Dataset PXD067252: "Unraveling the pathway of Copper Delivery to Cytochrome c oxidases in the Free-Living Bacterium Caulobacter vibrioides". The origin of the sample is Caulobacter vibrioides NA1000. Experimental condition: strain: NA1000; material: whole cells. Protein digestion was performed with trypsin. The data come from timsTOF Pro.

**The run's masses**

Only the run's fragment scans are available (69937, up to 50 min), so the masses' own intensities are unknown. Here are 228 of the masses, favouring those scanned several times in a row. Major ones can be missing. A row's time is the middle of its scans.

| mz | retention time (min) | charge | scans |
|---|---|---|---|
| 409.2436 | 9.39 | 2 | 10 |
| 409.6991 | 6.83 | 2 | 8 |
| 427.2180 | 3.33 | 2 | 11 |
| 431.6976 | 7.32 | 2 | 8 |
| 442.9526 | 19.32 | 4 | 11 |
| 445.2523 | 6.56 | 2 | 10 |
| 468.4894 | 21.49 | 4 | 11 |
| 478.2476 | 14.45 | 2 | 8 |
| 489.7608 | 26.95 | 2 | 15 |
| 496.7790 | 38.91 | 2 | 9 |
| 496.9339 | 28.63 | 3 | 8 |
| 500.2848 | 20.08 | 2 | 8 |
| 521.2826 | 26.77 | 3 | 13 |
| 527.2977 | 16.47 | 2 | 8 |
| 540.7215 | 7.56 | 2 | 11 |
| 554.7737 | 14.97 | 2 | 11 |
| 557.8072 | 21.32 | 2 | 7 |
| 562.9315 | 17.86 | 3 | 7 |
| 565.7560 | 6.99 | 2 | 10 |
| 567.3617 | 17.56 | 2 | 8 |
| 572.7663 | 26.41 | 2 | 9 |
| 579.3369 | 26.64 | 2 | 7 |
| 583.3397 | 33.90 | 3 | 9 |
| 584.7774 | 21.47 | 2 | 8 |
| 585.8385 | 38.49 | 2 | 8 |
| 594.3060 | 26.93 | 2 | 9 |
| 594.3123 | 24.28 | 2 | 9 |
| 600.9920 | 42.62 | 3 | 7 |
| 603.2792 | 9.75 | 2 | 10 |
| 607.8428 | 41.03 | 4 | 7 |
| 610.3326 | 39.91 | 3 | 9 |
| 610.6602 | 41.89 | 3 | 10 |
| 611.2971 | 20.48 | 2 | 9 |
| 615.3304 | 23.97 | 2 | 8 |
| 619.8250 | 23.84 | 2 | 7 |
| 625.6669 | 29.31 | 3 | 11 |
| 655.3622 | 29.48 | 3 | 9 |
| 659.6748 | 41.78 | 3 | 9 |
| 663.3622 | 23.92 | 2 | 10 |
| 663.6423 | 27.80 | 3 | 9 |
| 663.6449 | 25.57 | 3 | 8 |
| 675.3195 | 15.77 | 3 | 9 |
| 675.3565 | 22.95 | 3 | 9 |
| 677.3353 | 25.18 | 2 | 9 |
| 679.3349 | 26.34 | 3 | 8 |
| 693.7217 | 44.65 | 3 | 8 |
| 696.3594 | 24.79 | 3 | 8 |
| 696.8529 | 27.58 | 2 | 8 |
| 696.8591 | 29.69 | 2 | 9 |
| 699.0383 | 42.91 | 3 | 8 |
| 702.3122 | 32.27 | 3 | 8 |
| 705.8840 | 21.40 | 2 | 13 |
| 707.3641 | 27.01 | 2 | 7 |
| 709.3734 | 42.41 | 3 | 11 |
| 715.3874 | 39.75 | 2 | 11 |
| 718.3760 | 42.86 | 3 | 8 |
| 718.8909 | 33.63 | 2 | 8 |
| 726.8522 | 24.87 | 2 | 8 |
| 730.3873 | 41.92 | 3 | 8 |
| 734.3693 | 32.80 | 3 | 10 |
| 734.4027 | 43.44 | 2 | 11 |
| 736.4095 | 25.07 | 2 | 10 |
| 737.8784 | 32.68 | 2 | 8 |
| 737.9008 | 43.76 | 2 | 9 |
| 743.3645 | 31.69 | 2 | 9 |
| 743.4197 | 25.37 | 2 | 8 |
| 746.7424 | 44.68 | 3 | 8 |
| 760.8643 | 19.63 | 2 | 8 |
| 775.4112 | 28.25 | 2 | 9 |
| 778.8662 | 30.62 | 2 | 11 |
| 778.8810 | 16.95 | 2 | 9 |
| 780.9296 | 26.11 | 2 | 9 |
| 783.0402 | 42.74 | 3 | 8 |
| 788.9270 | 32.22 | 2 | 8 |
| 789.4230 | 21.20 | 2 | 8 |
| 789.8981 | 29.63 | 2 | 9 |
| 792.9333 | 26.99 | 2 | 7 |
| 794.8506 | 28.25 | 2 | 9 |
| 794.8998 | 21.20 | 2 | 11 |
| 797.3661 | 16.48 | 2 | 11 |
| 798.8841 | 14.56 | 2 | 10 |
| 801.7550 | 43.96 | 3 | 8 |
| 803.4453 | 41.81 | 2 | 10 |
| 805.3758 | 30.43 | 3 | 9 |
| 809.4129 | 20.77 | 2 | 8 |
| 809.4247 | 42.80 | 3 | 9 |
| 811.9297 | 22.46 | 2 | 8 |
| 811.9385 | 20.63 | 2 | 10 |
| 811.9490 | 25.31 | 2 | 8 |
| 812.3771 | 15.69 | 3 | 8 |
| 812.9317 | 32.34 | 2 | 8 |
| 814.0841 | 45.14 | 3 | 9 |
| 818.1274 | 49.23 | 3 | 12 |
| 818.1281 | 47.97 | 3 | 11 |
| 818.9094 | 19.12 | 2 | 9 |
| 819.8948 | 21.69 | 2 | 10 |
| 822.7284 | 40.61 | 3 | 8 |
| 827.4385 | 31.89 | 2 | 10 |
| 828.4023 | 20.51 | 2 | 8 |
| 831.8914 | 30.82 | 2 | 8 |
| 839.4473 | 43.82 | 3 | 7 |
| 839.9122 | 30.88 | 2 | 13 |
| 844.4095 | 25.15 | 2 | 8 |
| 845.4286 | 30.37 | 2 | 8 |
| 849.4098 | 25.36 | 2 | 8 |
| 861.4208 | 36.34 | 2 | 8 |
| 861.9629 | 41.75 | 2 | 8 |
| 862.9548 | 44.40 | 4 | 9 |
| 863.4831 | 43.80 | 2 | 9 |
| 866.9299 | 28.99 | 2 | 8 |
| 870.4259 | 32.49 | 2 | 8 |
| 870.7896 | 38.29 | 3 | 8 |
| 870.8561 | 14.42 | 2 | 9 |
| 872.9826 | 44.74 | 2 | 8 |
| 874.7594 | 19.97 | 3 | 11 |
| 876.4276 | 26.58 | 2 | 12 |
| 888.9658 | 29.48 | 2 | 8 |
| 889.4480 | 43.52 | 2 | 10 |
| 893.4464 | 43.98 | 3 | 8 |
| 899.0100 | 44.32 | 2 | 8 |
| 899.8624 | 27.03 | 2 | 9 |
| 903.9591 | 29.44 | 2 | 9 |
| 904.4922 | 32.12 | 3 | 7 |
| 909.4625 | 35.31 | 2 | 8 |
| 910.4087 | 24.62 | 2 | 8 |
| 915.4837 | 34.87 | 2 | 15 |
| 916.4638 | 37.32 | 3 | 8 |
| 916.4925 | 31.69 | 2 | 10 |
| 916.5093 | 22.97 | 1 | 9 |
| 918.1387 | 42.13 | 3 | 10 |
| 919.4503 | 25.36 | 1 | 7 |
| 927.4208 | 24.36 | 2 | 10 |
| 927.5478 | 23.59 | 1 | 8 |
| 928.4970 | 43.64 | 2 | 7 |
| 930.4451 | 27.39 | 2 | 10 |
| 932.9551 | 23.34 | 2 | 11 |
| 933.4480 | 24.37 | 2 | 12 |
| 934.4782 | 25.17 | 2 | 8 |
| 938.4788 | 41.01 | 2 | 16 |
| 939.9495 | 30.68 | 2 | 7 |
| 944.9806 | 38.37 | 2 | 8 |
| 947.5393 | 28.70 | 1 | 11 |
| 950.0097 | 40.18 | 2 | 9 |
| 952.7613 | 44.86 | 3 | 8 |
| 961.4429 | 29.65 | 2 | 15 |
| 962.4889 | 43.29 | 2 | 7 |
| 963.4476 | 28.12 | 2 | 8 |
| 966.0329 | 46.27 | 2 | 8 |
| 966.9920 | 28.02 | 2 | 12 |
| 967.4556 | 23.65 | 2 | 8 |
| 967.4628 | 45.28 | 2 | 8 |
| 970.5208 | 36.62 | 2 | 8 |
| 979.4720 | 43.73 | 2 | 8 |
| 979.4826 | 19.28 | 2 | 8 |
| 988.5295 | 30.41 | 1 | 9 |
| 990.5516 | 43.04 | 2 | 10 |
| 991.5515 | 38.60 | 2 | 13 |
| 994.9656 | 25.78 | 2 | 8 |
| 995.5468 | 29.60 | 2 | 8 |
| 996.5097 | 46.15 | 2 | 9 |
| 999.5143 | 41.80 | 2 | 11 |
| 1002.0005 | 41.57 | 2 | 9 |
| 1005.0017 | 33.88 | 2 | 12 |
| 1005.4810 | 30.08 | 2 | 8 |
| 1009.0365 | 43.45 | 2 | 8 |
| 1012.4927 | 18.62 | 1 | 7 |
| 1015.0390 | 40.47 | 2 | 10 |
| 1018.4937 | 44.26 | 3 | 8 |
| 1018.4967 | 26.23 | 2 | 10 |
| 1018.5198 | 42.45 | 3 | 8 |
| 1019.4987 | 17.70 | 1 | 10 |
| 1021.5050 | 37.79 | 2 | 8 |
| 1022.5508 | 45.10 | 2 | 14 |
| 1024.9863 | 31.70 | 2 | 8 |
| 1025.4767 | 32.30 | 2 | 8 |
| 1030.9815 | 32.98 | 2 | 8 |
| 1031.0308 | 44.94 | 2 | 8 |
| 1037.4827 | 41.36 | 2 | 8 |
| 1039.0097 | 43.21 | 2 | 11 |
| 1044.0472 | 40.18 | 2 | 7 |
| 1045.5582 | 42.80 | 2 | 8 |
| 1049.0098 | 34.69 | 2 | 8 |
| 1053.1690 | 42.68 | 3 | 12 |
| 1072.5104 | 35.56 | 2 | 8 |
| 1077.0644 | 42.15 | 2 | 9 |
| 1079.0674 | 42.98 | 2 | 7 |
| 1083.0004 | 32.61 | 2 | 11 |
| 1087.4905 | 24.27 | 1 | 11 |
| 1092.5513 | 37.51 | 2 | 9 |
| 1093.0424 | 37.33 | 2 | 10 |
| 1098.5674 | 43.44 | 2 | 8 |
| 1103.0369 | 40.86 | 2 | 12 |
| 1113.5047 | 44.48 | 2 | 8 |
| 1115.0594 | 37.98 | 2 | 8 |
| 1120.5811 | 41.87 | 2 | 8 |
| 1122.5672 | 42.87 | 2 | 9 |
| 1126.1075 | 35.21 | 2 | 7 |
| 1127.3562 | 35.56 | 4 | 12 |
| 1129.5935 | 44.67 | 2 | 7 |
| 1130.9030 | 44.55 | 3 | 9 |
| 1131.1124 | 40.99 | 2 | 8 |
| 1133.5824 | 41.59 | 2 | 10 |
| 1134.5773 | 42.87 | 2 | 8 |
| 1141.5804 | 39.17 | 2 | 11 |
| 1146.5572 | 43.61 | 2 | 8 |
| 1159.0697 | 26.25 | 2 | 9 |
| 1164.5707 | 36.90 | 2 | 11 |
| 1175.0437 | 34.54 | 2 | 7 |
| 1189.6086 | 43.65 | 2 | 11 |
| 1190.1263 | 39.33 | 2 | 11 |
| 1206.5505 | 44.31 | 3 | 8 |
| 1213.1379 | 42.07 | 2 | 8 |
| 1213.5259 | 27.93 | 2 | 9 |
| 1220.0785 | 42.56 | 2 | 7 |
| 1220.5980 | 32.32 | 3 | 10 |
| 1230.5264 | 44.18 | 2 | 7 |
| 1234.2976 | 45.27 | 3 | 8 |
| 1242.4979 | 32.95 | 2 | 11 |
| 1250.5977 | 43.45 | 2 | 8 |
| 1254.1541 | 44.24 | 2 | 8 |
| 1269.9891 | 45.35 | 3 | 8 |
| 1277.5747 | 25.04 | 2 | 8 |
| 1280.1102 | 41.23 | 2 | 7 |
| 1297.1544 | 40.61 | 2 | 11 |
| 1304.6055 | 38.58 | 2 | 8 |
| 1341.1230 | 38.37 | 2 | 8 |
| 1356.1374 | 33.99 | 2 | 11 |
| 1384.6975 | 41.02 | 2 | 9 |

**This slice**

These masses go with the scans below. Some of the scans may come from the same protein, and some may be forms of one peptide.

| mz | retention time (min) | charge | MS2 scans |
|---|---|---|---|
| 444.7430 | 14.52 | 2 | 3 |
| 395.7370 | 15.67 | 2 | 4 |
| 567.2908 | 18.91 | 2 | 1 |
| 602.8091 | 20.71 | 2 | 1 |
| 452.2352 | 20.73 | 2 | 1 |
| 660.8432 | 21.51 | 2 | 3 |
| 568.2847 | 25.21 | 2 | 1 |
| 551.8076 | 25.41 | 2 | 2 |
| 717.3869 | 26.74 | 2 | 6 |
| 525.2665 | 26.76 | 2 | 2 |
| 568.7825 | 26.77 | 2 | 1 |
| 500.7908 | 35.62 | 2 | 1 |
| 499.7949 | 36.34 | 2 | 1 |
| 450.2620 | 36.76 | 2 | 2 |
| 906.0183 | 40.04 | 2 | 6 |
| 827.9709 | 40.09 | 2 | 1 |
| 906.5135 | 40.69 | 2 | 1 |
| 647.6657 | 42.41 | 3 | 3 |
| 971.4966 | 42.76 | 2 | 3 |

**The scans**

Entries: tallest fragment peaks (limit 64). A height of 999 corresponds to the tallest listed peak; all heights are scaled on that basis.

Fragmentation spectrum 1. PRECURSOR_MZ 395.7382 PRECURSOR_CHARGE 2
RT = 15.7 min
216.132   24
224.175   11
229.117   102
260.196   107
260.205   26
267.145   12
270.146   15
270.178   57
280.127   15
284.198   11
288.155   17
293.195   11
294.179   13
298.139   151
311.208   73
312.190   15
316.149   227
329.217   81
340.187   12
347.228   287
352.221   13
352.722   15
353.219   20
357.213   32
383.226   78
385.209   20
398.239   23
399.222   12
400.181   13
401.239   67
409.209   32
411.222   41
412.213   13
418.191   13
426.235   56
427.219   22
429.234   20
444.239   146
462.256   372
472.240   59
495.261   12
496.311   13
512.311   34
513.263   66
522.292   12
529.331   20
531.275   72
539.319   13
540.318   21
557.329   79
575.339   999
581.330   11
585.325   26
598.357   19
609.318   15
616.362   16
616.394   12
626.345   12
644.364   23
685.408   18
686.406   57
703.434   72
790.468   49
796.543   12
Sequence: SKLDSLK 99%
What each peak is: 216.132 [b(2)]; 229.117 [internal LD]; 260.196 [y(2)]; 298.139 [internal LDS-H2O]; 311.208 [b(3)-H2O]; 312.190 [b(3)-NH3]; 316.149 [internal LDS]; 329.217 [b(3)]; 347.228 [y(3)]; 352.221 [y(6) 2+]; 357.213 [internal KLD]; 426.235 [b(4)-H2O]; 427.219 [b(4)-NH3]; 429.234 [internal LDSL]; 444.239 [b(4)]; 462.256 [y(4)]; 513.263 [b(5)-H2O]; 531.275 [b(5)]; 557.329 [y(5)-H2O]; 575.339 [y(5)]; 616.362 [a(6)]; 626.345 [b(6)-H2O]; 644.364 [b(6)]; 686.406 [y(6)-NH3]; 703.434 [y(6)]; 790.468 [prec]

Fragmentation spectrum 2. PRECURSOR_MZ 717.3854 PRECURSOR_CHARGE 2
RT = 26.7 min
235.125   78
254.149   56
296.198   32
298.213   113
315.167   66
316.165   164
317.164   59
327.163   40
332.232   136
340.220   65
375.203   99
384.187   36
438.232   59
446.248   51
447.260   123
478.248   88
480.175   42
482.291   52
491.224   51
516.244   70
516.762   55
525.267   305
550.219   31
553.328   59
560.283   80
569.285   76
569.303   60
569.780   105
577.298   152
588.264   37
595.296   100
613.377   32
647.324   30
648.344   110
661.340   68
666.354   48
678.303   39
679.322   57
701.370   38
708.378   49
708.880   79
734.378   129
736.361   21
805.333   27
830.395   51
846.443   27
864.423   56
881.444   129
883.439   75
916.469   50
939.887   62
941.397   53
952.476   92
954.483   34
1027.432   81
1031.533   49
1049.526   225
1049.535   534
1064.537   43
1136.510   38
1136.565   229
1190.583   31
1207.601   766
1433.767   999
Sequence: LIASPAFSAEDKGK 99%
What each peak is: 298.213 [b(3)]; 316.165 [internal PAF]; 332.232 [y(3)]; 447.260 [y(4)]; 482.291 [b(5)]; 516.762 [y(10)-NH3 2+]; 525.267 [y(10) 2+]; 553.328 [b(6)]; 595.296 [y(12)-H2O 2+]; 647.324 [y(6)]; 708.378 [prec-H2O 2+]; 708.880 [prec-NH3 2+]; 734.378 [y(7)]; 864.423 [y(8)-NH3]; 881.444 [y(8)]; 952.476 [y(9)]; 1031.533 [y(10)-H2O]; 1049.526 [y(10)]; 1136.565 [y(11)]; 1190.583 [y(12)-NH3]; 1207.601 [y(12)]; 1433.767 [prec]

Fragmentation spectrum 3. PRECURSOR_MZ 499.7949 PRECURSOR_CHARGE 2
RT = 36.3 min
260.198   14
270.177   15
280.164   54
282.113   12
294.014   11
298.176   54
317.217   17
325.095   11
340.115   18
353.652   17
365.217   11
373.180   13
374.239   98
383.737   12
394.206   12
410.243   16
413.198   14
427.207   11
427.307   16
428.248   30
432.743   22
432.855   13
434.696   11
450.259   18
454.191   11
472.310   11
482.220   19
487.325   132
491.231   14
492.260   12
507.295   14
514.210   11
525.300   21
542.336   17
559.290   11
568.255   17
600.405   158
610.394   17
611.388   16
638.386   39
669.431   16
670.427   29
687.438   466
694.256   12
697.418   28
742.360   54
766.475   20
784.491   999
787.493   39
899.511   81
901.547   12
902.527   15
Sequence: VDPSLLGGLK 99%
What each peak is: 260.198 [y(2)]; 280.164 [internal PSL-H2O]; 298.176 [internal PSL]; 317.217 [y(3)]; 374.239 [y(4)]; 450.259 [y(9) 2+]; 487.325 [y(5)]; 525.300 [internal PSLLGG]; 600.405 [y(6)]; 669.431 [y(7)-H2O]; 687.438 [y(7)]; 766.475 [y(8)-H2O]; 784.491 [y(8)]; 899.511 [y(9)]

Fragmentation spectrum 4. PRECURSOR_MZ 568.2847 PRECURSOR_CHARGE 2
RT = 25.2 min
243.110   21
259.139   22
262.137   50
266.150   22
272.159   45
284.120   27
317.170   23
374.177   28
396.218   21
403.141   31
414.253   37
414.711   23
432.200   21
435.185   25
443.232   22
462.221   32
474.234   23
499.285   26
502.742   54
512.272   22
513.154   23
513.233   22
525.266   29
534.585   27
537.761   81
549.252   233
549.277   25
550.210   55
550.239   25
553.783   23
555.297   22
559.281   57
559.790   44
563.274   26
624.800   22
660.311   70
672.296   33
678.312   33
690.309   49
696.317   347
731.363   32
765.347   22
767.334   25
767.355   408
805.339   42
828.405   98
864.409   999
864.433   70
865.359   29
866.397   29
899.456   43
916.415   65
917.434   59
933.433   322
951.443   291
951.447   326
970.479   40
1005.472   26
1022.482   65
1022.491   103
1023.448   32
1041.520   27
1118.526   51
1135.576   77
Sequence: IASPAFSAEDK 99%
What each peak is: 262.137 [y(2)]; 272.159 [b(3)]; 435.185 [internal FSAE]; 462.221 [y(4)]; 474.234 [internal PAFSA]; 502.742 [y(10)-H2O 2+]; 549.252 [y(5)]; 559.281 [prec-H2O 2+]; 678.312 [y(6)-H2O]; 696.317 [y(6)]; 767.355 [y(7)]; 864.409 [y(8)]; 933.433 [y(9)-H2O]; 951.443 [y(9)]; 1022.482 [y(10)]

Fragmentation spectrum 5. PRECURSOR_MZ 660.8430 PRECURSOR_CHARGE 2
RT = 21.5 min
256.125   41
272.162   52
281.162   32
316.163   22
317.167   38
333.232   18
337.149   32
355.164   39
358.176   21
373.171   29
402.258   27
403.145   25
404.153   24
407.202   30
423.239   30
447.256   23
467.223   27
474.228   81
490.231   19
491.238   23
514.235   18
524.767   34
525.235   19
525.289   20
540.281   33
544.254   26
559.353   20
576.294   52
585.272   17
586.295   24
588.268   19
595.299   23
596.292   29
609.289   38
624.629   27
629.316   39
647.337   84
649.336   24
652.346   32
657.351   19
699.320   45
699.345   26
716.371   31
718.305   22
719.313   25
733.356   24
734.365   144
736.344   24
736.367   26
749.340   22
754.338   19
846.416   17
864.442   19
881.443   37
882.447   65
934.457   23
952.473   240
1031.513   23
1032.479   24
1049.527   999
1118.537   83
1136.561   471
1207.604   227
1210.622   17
Against scan 2, this peptide measures about 113.08 Da lighter. The peaks in common include scan 2's y(4), y(6), y(7), y(8), y(9), y(10), y(11) and y(12).
Sequence: IASPAFSAEDKGK 99%
What each peak is: 272.162 [b(3)]; 316.163 [internal PAF]; 355.164 [internal EDK-H2O]; 373.171 [internal EDK]; 403.145 [internal SAED]; 447.256 [y(4)]; 576.294 [y(5)]; 595.299 [y(12)-H2O 2+]; 629.316 [y(6)-H2O]; 647.337 [y(6)]; 716.371 [y(7)-H2O]; 734.365 [y(7)]; 881.443 [y(8)]; 934.457 [y(9)-H2O]; 952.473 [y(9)]; 1031.513 [y(10)-H2O]; 1049.527 [y(10)]; 1118.537 [y(11)-H2O]; 1136.561 [y(11)]; 1207.604 [y(12)]

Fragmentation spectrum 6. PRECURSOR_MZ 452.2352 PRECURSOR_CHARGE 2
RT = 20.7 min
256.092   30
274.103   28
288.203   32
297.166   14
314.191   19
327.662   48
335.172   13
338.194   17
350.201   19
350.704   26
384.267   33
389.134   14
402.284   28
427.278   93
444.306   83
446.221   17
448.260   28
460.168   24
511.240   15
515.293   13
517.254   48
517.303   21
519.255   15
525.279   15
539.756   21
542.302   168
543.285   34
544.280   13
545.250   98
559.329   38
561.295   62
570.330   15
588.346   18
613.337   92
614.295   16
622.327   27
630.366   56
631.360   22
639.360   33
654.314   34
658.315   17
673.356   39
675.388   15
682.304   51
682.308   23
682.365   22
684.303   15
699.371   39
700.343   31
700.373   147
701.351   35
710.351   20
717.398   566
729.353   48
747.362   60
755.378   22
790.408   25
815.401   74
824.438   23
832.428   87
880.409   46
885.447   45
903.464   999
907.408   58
Sequence: ADSADLRR 99%
What each peak is: 256.092 [b(3)-H2O]; 274.103 [b(3)]; 314.191 [y(2)-NH3]; 350.201 [y(6)-H2O 2+]; 427.278 [y(3)-NH3]; 444.306 [y(3)]; 460.168 [b(5)]; 542.302 [y(4)-NH3]; 559.329 [y(4)]; 613.337 [y(5)-NH3]; 630.366 [y(5)]; 700.373 [y(6)-NH3]; 717.398 [y(6)]; 729.353 [b(7)]; 815.401 [y(7)-NH3]; 832.428 [y(7)]; 903.464 [prec]

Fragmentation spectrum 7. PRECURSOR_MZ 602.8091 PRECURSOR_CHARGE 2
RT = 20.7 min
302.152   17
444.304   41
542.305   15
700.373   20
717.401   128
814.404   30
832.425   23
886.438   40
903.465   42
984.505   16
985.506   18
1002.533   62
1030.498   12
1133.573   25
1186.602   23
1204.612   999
Against scan 6, this peptide measures about 301.15 Da heavier. Shared peaks include scan 6's y(3), y(6) and y(7). Shifted by that mass: scan 6's b(7) to 1030.498 (b(10) here).
Sequence: AMVADSADLRR 99%
What each peak is: 302.152 [b(3)]; 444.304 [y(3)]; 542.305 [y(4)-NH3]; 700.373 [y(6)-NH3]; 717.401 [y(6)]; 832.425 [y(7)]; 886.438 [y(8)-NH3]; 903.465 [y(8)]; 985.506 [y(9)-NH3]; 1002.533 [y(9)]; 1030.498 [b(10)]; 1133.573 [y(10)]; 1204.612 [prec]

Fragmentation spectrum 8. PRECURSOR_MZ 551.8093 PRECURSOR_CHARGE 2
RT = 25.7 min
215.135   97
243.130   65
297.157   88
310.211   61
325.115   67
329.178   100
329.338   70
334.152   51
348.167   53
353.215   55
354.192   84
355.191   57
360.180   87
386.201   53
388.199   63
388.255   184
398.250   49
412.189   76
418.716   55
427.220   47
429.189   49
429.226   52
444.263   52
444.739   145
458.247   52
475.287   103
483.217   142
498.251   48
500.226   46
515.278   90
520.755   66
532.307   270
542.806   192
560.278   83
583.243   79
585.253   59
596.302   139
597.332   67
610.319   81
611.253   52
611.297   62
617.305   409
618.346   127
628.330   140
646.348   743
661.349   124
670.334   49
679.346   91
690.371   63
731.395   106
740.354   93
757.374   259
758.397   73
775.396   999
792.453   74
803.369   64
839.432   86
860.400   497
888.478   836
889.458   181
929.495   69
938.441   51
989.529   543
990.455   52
Sequence: LTIENGSLQK 99%
What each peak is: 215.135 [b(2)]; 310.211 [b(3)-H2O]; 386.201 [internal GSLQ]; 388.199 [y(7) 2+]; 388.255 [y(3)]; 444.739 [y(8) 2+]; 475.287 [y(4)]; 515.278 [y(5)-NH3]; 532.307 [y(5)]; 542.806 [prec-H2O 2+]; 610.319 [b(6)-H2O]; 611.297 [b(6)-NH3]; 628.330 [b(6)]; 646.348 [y(6)]; 757.374 [y(7)-H2O]; 775.396 [y(7)]; 888.478 [y(8)]; 989.529 [y(9)]

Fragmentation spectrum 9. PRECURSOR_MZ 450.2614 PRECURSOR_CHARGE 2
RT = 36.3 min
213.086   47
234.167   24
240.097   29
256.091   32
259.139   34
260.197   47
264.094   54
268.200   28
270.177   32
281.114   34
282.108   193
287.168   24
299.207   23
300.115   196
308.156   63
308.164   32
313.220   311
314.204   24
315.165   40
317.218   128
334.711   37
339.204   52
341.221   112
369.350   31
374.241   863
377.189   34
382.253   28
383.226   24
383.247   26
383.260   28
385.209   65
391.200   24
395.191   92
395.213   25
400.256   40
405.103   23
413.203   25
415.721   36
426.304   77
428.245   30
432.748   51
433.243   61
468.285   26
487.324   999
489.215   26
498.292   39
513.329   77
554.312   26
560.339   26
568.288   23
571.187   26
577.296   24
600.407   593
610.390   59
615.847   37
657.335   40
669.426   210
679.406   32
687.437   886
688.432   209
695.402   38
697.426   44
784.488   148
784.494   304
Against scan 3, this peptide measures about 99.07 Da lighter. The peaks in common include scan 3's y(2), y(3), y(4), y(5), y(6), y(7) and y(8).
Sequence: DPSLLGGLK 99%
What each peak is: 213.086 [b(2)]; 260.197 [y(2)]; 282.108 [b(3)-H2O]; 299.207 [y(3)-H2O]; 300.115 [b(3)]; 317.218 [y(3)]; 341.221 [internal LLGG]; 374.241 [y(4)]; 385.209 [a(4)]; 395.191 [b(4)-H2O]; 413.203 [b(4)]; 468.285 [internal PSLLG]; 487.324 [y(5)]; 600.407 [y(6)]; 669.426 [y(7)-H2O]; 687.437 [y(7)]; 784.494 [y(8)]

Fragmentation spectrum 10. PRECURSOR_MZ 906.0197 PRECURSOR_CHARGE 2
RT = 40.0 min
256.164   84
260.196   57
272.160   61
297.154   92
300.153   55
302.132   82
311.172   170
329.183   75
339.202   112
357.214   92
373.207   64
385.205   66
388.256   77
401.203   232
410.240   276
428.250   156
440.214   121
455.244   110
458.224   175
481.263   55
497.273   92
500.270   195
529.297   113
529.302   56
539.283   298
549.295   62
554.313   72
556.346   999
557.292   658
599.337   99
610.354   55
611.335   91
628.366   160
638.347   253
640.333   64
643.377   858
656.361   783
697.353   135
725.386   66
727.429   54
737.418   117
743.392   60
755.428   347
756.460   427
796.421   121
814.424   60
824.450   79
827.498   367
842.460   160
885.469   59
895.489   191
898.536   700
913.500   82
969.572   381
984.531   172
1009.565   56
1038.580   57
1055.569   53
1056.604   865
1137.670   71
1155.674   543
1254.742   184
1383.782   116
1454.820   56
Sequence: GVVTAEVVSAAALSPAQLK 99%
What each peak is: 256.164 [b(3)]; 260.196 [y(2)]; 272.160 [internal VTA]; 297.154 [internal PAQ]; 300.153 [internal AEV]; 302.132 [internal TAE]; 329.183 [internal VSAA]; 339.202 [b(4)-H2O]; 357.214 [b(4)]; 388.256 [y(3)]; 401.203 [internal VTAE]; 410.240 [b(5)-H2O]; 428.250 [b(5)]; 529.297 [a(6)]; 539.283 [b(6)-H2O]; 556.346 [y(5)]; 557.292 [b(6)]; 628.366 [a(7)]; 638.347 [b(7)-H2O]; 643.377 [y(6)]; 656.361 [b(7)]; 727.429 [a(8)]; 737.418 [b(8)-H2O]; 755.428 [b(8)]; 756.460 [y(7)]; 824.450 [b(9)-H2O]; 827.498 [y(8)]; 842.460 [b(9)]; 895.489 [b(10)-H2O]; 898.536 [y(9)]; 913.500 [b(10)]; 969.572 [y(10)]; 984.531 [b(11)]; 1055.569 [b(12)]; 1056.604 [y(11)]; 1137.670 [y(12)-H2O]; 1155.674 [y(12)]; 1254.742 [y(13)]; 1383.782 [y(14)]; 1454.820 [y(15)]

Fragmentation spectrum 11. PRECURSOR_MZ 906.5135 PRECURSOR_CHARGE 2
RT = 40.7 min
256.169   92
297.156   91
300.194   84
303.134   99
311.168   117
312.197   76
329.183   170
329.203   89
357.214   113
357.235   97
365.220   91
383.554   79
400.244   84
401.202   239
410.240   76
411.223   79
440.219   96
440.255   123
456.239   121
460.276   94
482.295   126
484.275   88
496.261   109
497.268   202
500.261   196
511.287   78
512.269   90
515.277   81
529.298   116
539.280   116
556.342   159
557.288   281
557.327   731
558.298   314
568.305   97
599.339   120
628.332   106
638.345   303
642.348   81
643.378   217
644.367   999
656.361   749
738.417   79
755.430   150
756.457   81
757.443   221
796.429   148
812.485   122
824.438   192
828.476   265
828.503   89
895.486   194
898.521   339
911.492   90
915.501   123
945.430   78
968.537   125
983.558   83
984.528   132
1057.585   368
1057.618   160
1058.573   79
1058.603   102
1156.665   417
Compared with scan 10, the neutral mass is about 0.99 Da heavier. The peaks in common include scan 10's b(3), b(4), b(6), b(7), b(8) and b(11). Shifted by that mass: scan 10's y(5) to 557.327, y(6) to 644.367, y(7) to 757.443, y(8) to 828.476, y(11) to 1057.585.
Sequence: GVVTAEVVSAAALSPAQ(deam)LK 90%
What each peak is: 256.169 [b(3)]; 300.194 [internal VVT]; 329.183 [internal VSAA]; 357.214 [b(4)]; 401.202 [internal VTAE]; 410.240 [b(5)-H2O]; 411.223 [internal PAQ(deam)L]; 460.276 [y(4)]; 529.298 [y(11) 2+]; 539.280 [b(6)-H2O]; 557.288 [b(6)]; 557.327 [y(5)]; 638.345 [b(7)-H2O]; 644.367 [y(6)]; 656.361 [b(7)]; 755.430 [b(8)]; 757.443 [y(7)]; 824.438 [b(9)-H2O]; 828.476 [y(8)]; 895.486 [b(10)-H2O]; 984.528 [b(11)]; 1057.585 [y(11)]; 1156.665 [y(12)]

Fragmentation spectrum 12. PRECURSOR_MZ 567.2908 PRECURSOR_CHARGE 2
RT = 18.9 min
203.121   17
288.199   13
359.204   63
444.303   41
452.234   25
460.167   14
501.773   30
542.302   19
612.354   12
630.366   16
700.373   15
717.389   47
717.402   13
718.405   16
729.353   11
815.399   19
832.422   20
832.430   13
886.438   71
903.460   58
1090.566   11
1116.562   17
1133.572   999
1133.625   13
Against scan 7, the neutral mass is about 71.04 Da lighter. Recurring here: that scan's y(3), y(6), y(7) and y(8).
Sequence: MVADSADLRR 99%
What each peak is: 203.121 [a(2)]; 359.204 [y(6) 2+]; 444.303 [y(3)]; 452.234 [y(8) 2+]; 501.773 [y(9) 2+]; 542.302 [y(4)-NH3]; 612.354 [y(5)-H2O]; 630.366 [y(5)]; 700.373 [y(6)-NH3]; 717.402 [y(6)]; 815.399 [y(7)-NH3]; 832.430 [y(7)]; 886.438 [y(8)-NH3]; 903.460 [y(8)]; 1133.572 [prec]

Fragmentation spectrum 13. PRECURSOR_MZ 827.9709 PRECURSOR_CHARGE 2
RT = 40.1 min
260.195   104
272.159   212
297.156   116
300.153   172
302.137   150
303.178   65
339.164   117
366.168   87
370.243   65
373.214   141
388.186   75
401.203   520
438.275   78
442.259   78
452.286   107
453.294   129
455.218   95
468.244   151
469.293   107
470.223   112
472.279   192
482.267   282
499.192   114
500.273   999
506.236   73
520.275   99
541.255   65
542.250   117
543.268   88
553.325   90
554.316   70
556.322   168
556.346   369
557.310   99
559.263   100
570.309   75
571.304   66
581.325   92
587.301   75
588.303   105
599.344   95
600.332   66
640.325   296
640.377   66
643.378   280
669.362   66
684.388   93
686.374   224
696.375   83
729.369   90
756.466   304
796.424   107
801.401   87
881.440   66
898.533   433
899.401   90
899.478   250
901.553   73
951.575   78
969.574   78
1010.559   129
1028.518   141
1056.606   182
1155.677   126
Against scan 10, the neutral mass is about 156.10 Da lighter. Shared peaks include scan 10's y(2), y(5), y(6), y(7), y(9), y(10), y(11) and y(12). Shifted by that mass: that scan's b(5) to 272.159 (b(3) here), b(6) to 401.203 (b(4) here), b(7) to 500.273 (b(5) here), b(8) to 599.344 (b(6) here), b(9) to 686.374 (b(7) here).
Sequence: VTAEVVSAAALSPAQLK 99%
What each peak is: 260.195 [y(2)]; 272.159 [b(3)]; 297.156 [internal PAQ]; 302.137 [internal TAE]; 370.243 [y(3)-H2O]; 401.203 [b(4)]; 472.279 [a(5)]; 482.267 [b(5)-H2O]; 500.273 [b(5)]; 556.346 [y(5)]; 581.325 [b(6)-H2O]; 599.344 [b(6)]; 643.378 [y(6)]; 686.374 [b(7)]; 756.466 [y(7)]; 898.533 [y(9)]; 899.478 [b(10)]; 969.574 [y(10)]; 1056.606 [y(11)]; 1155.677 [y(12)]

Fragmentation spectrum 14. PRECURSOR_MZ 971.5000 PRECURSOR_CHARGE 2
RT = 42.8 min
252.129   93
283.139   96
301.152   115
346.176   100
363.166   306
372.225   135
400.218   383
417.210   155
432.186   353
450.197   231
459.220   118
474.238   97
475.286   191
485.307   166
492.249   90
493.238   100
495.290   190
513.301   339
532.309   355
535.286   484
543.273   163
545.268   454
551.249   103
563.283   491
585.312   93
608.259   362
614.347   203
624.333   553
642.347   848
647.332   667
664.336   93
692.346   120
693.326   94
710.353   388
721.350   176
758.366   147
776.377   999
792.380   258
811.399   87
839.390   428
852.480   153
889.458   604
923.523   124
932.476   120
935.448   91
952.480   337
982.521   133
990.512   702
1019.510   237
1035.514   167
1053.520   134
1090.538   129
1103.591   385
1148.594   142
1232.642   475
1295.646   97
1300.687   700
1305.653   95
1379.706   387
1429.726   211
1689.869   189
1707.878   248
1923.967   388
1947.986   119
Sequence: YAQSLFELTIEN(deam)GSLQK 90%
What each peak is: 363.166 [b(3)]; 400.218 [internal AQSL]; 432.186 [b(4)-H2O]; 450.197 [b(4)]; 475.286 [y(4)]; 532.309 [y(5)]; 535.286 [a(5)]; 545.268 [b(5)-H2O]; 563.283 [b(5)]; 647.332 [y(6)]; 692.346 [b(6)-H2O]; 693.326 [b(6)-NH3]; 710.353 [b(6)]; 758.366 [y(7)-H2O]; 776.377 [y(7)]; 811.399 [a(7)]; 839.390 [b(7)]; 889.458 [y(8)]; 935.448 [b(8)-NH3]; 952.480 [b(8)]; 990.512 [y(9)]; 1035.514 [b(9)-H2O]; 1053.520 [b(9)]; 1103.591 [y(10)]; 1148.594 [b(10)-H2O]; 1232.642 [y(11)]; 1295.646 [b(11)]; 1379.706 [y(12)]; 1689.869 [y(15)-H2O]; 1707.878 [y(15)]

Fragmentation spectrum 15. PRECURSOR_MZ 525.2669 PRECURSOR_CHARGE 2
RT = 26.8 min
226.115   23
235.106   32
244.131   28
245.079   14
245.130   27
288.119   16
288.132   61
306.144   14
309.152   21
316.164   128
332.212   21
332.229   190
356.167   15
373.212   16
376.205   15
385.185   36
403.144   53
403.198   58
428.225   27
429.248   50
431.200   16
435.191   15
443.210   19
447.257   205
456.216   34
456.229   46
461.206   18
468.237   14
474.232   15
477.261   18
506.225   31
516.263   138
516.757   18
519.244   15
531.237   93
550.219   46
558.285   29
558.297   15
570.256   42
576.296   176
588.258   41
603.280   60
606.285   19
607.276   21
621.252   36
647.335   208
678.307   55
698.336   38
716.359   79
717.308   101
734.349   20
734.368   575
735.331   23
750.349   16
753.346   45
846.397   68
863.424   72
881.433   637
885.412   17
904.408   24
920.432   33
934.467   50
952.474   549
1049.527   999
Against scan 5, the neutral mass is about 271.15 Da lighter. Shared peaks include that scan's y(4), y(5), y(6), y(7), y(8) and y(9).
Sequence: PAFSAEDKGK 99%
What each peak is: 235.106 [internal FS]; 244.131 [internal DK]; 288.119 [internal SAE]; 288.132 [internal AFS-H2O]; 306.144 [internal AFS]; 316.164 [b(3)]; 332.229 [y(3)]; 385.185 [b(4)-H2O]; 403.144 [internal SAED]; 403.198 [b(4)]; 429.248 [y(4)-H2O]; 443.210 [b(9)-H2O 2+]; 447.257 [y(4)]; 456.229 [b(5)-H2O]; 474.232 [b(5)]; 516.263 [prec-H2O 2+]; 516.757 [prec-NH3 2+]; 558.285 [y(5)-H2O]; 576.296 [y(5)]; 603.280 [b(6)]; 647.335 [y(6)]; 716.359 [y(7)-H2O]; 734.368 [y(7)]; 846.397 [b(8)]; 863.424 [y(8)-H2O]; 881.433 [y(8)]; 885.412 [b(9)-H2O]; 934.467 [y(9)-H2O]; 952.474 [y(9)]; 1049.527 [prec]

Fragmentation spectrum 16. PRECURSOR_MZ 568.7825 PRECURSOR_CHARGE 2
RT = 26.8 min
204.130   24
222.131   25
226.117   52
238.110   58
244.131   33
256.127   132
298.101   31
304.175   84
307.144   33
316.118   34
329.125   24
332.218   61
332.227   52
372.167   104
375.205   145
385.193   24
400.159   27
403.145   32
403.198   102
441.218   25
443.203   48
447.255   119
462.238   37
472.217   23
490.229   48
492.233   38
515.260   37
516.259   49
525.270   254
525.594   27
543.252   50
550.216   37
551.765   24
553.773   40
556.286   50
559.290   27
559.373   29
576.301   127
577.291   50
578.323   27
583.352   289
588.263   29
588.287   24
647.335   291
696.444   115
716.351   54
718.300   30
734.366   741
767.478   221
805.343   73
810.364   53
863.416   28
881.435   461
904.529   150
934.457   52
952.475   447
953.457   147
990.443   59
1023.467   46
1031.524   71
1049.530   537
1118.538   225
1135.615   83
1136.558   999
Compared with scan 15, the neutral mass is about 87.03 Da heavier. Recurring here: that scan's y(3), y(4), y(5), y(6), y(7), y(8) and y(9). Shifted by that mass: that scan's b(3) to 403.198 (b(4) here), b(4) to 490.229 (b(5) here).
Sequence: SPAFSAEDKGK 99%
What each peak is: 204.130 [y(2)]; 244.131 [internal DK]; 256.127 [b(3)]; 332.227 [y(3)]; 375.205 [a(4)]; 385.193 [b(4)-H2O]; 403.145 [internal SAED]; 403.198 [b(4)]; 441.218 [y(8) 2+]; 447.255 [y(4)]; 462.238 [a(5)]; 472.217 [b(5)-H2O]; 490.229 [b(5)]; 516.259 [y(10)-H2O 2+]; 525.270 [y(10) 2+]; 543.252 [b(6)-H2O]; 576.301 [y(5)]; 647.335 [y(6)]; 716.351 [y(7)-H2O]; 734.366 [y(7)]; 805.343 [b(8)]; 863.416 [y(8)-H2O]; 881.435 [y(8)]; 934.457 [y(9)-H2O]; 952.475 [y(9)]; 990.443 [b(10)]; 1031.524 [y(10)-H2O]; 1049.530 [y(10)]; 1136.558 [prec]

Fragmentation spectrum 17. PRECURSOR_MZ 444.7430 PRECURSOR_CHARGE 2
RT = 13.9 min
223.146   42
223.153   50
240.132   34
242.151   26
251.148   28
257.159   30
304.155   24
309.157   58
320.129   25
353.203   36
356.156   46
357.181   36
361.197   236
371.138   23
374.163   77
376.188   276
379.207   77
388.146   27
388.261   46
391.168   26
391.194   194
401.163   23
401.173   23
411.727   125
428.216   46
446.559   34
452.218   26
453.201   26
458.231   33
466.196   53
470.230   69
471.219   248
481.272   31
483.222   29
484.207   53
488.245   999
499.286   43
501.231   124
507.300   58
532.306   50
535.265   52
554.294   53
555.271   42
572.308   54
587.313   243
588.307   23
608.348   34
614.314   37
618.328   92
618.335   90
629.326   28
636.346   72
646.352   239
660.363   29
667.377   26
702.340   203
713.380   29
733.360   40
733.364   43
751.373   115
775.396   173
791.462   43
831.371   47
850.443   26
Relative to scan 8, the neutral mass is about 214.13 Da lighter. Shared peaks include scan 8's y(3), y(5), y(6) and y(7).
Sequence: IENGSLQK 98%
What each peak is: 257.159 [y(2)-H2O]; 357.181 [b(3)]; 388.261 [y(3)]; 483.222 [b(5)-H2O]; 484.207 [b(5)-NH3]; 501.231 [b(5)]; 532.306 [y(5)]; 614.314 [b(6)]; 629.326 [y(6)-NH3]; 646.352 [y(6)]; 775.396 [y(7)]

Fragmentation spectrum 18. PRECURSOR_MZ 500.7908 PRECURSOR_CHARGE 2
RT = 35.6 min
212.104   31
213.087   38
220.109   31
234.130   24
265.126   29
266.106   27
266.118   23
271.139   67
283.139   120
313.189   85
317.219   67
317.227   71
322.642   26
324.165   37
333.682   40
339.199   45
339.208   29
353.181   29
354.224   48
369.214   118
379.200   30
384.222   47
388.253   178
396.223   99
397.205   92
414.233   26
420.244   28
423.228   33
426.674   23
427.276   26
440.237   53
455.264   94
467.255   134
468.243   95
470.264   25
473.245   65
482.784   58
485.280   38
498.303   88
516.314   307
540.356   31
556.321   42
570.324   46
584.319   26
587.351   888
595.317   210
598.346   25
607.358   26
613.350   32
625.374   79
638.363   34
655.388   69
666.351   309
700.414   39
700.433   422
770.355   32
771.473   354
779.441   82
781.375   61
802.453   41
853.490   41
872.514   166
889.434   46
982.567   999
Sequence: QTALAQALGK 99%
What each peak is: 212.104 [b(2)-H2O]; 213.087 [b(2)-NH3]; 271.139 [internal AQA]; 283.139 [b(3)-H2O]; 313.189 [internal LAQ]; 317.219 [y(3)]; 384.222 [internal ALAQ]; 388.253 [y(4)]; 396.223 [b(4)-H2O]; 397.205 [b(4)-NH3]; 414.233 [b(4)]; 467.255 [b(5)-H2O]; 468.243 [b(5)-NH3]; 485.280 [b(5)]; 516.314 [y(5)]; 570.324 [y(6)-NH3]; 587.351 [y(6)]; 595.317 [b(6)-H2O]; 666.351 [b(7)-H2O]; 700.433 [y(7)]; 771.473 [y(8)]; 779.441 [b(8)-H2O]; 872.514 [y(9)]

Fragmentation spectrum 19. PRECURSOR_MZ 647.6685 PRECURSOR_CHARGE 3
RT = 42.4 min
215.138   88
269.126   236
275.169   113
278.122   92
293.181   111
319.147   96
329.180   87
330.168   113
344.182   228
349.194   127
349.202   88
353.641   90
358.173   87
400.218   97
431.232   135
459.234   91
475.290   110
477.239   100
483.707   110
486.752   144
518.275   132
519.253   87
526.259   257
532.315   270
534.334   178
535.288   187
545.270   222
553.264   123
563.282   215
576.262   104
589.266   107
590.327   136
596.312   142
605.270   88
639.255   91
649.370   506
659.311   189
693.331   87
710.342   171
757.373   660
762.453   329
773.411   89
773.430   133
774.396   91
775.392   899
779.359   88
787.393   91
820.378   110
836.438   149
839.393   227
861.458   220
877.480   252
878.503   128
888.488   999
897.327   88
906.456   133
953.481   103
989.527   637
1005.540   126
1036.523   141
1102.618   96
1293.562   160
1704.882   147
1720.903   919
Against scan 14, the neutral mass is about 1.00 Da lighter. The peaks in common include that scan's b(5), b(6), b(7), y(4) and y(5). Shifted by that mass: that scan's y(7) to 775.392, y(9) to 989.527.
Sequence: YAQSLFELTIENGSLQK 99%
What each peak is: 275.169 [y(2)]; 329.180 [internal QSL]; 344.182 [internal ELT]; 400.218 [internal AQSL]; 475.290 [y(4)]; 486.752 [y(9)-NH3 2+]; 532.315 [y(5)]; 535.288 [a(5)]; 545.270 [b(5)-H2O]; 563.282 [b(5)]; 693.331 [b(6)-NH3]; 710.342 [b(6)]; 757.373 [y(7)-H2O]; 775.392 [y(7)]; 839.393 [b(7)]; 888.488 [y(8)]; 989.527 [y(9)]; 1102.618 [y(10)]
Apparently also in the isolation window: GYGERPIYQDLDFLVR/3 at m/z 647.66, with 649.370 [y(5)]; 762.453 [y(6)]; 877.480 [y(7)]; 1005.540 [y(8)]; 1720.903 [y(14)]

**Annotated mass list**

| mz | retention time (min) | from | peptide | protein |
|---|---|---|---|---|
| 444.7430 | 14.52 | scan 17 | IENGSLQK | atpH |
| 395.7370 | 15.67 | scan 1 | SKLDSLK | atpH |
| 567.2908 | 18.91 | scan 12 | MVADSADLRR | atpH |
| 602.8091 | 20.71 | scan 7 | AMVADSADLRR | atpH |
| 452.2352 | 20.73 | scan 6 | ADSADLRR | atpH |
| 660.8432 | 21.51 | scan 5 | IASPAFSAEDKGK | atpH |
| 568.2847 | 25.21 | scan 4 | IASPAFSAEDK | atpH |
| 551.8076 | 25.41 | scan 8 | LTIENGSLQK | atpH |
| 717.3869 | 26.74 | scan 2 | LIASPAFSAEDKGK | atpH |
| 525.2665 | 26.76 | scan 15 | PAFSAEDKGK | atpH |
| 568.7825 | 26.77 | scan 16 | SPAFSAEDKGK | atpH |
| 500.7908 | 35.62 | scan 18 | QTALAQALGK | atpH |
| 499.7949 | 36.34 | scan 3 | VDPSLLGGLK | atpH |
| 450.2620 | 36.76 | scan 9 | DPSLLGGLK | atpH |
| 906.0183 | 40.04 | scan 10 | GVVTAEVVSAAALSPAQLK | atpH |
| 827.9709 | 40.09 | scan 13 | VTAEVVSAAALSPAQLK | atpH |
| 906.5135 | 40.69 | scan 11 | GVVTAEVVSAAALSPAQ(deam)LK | atpH |
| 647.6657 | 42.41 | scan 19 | YAQSLFELTIENGSLQK | atpH |
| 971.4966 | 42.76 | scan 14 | YAQSLFELTIEN(deam)GSLQK | atpH |

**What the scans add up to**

- Scans 1, 2, 3, 4, 5, 6, 7, 8, 9, 10, 11, 12, 13, 14, 15, 16, 17, 18 and 19: 17 peptides of ATP synthase subunit delta (atpH, B8H5I3). These scans cover residues 14-30, 40-64, 111-129, 132-141, 149-158 and 172-178 of its 184 residues.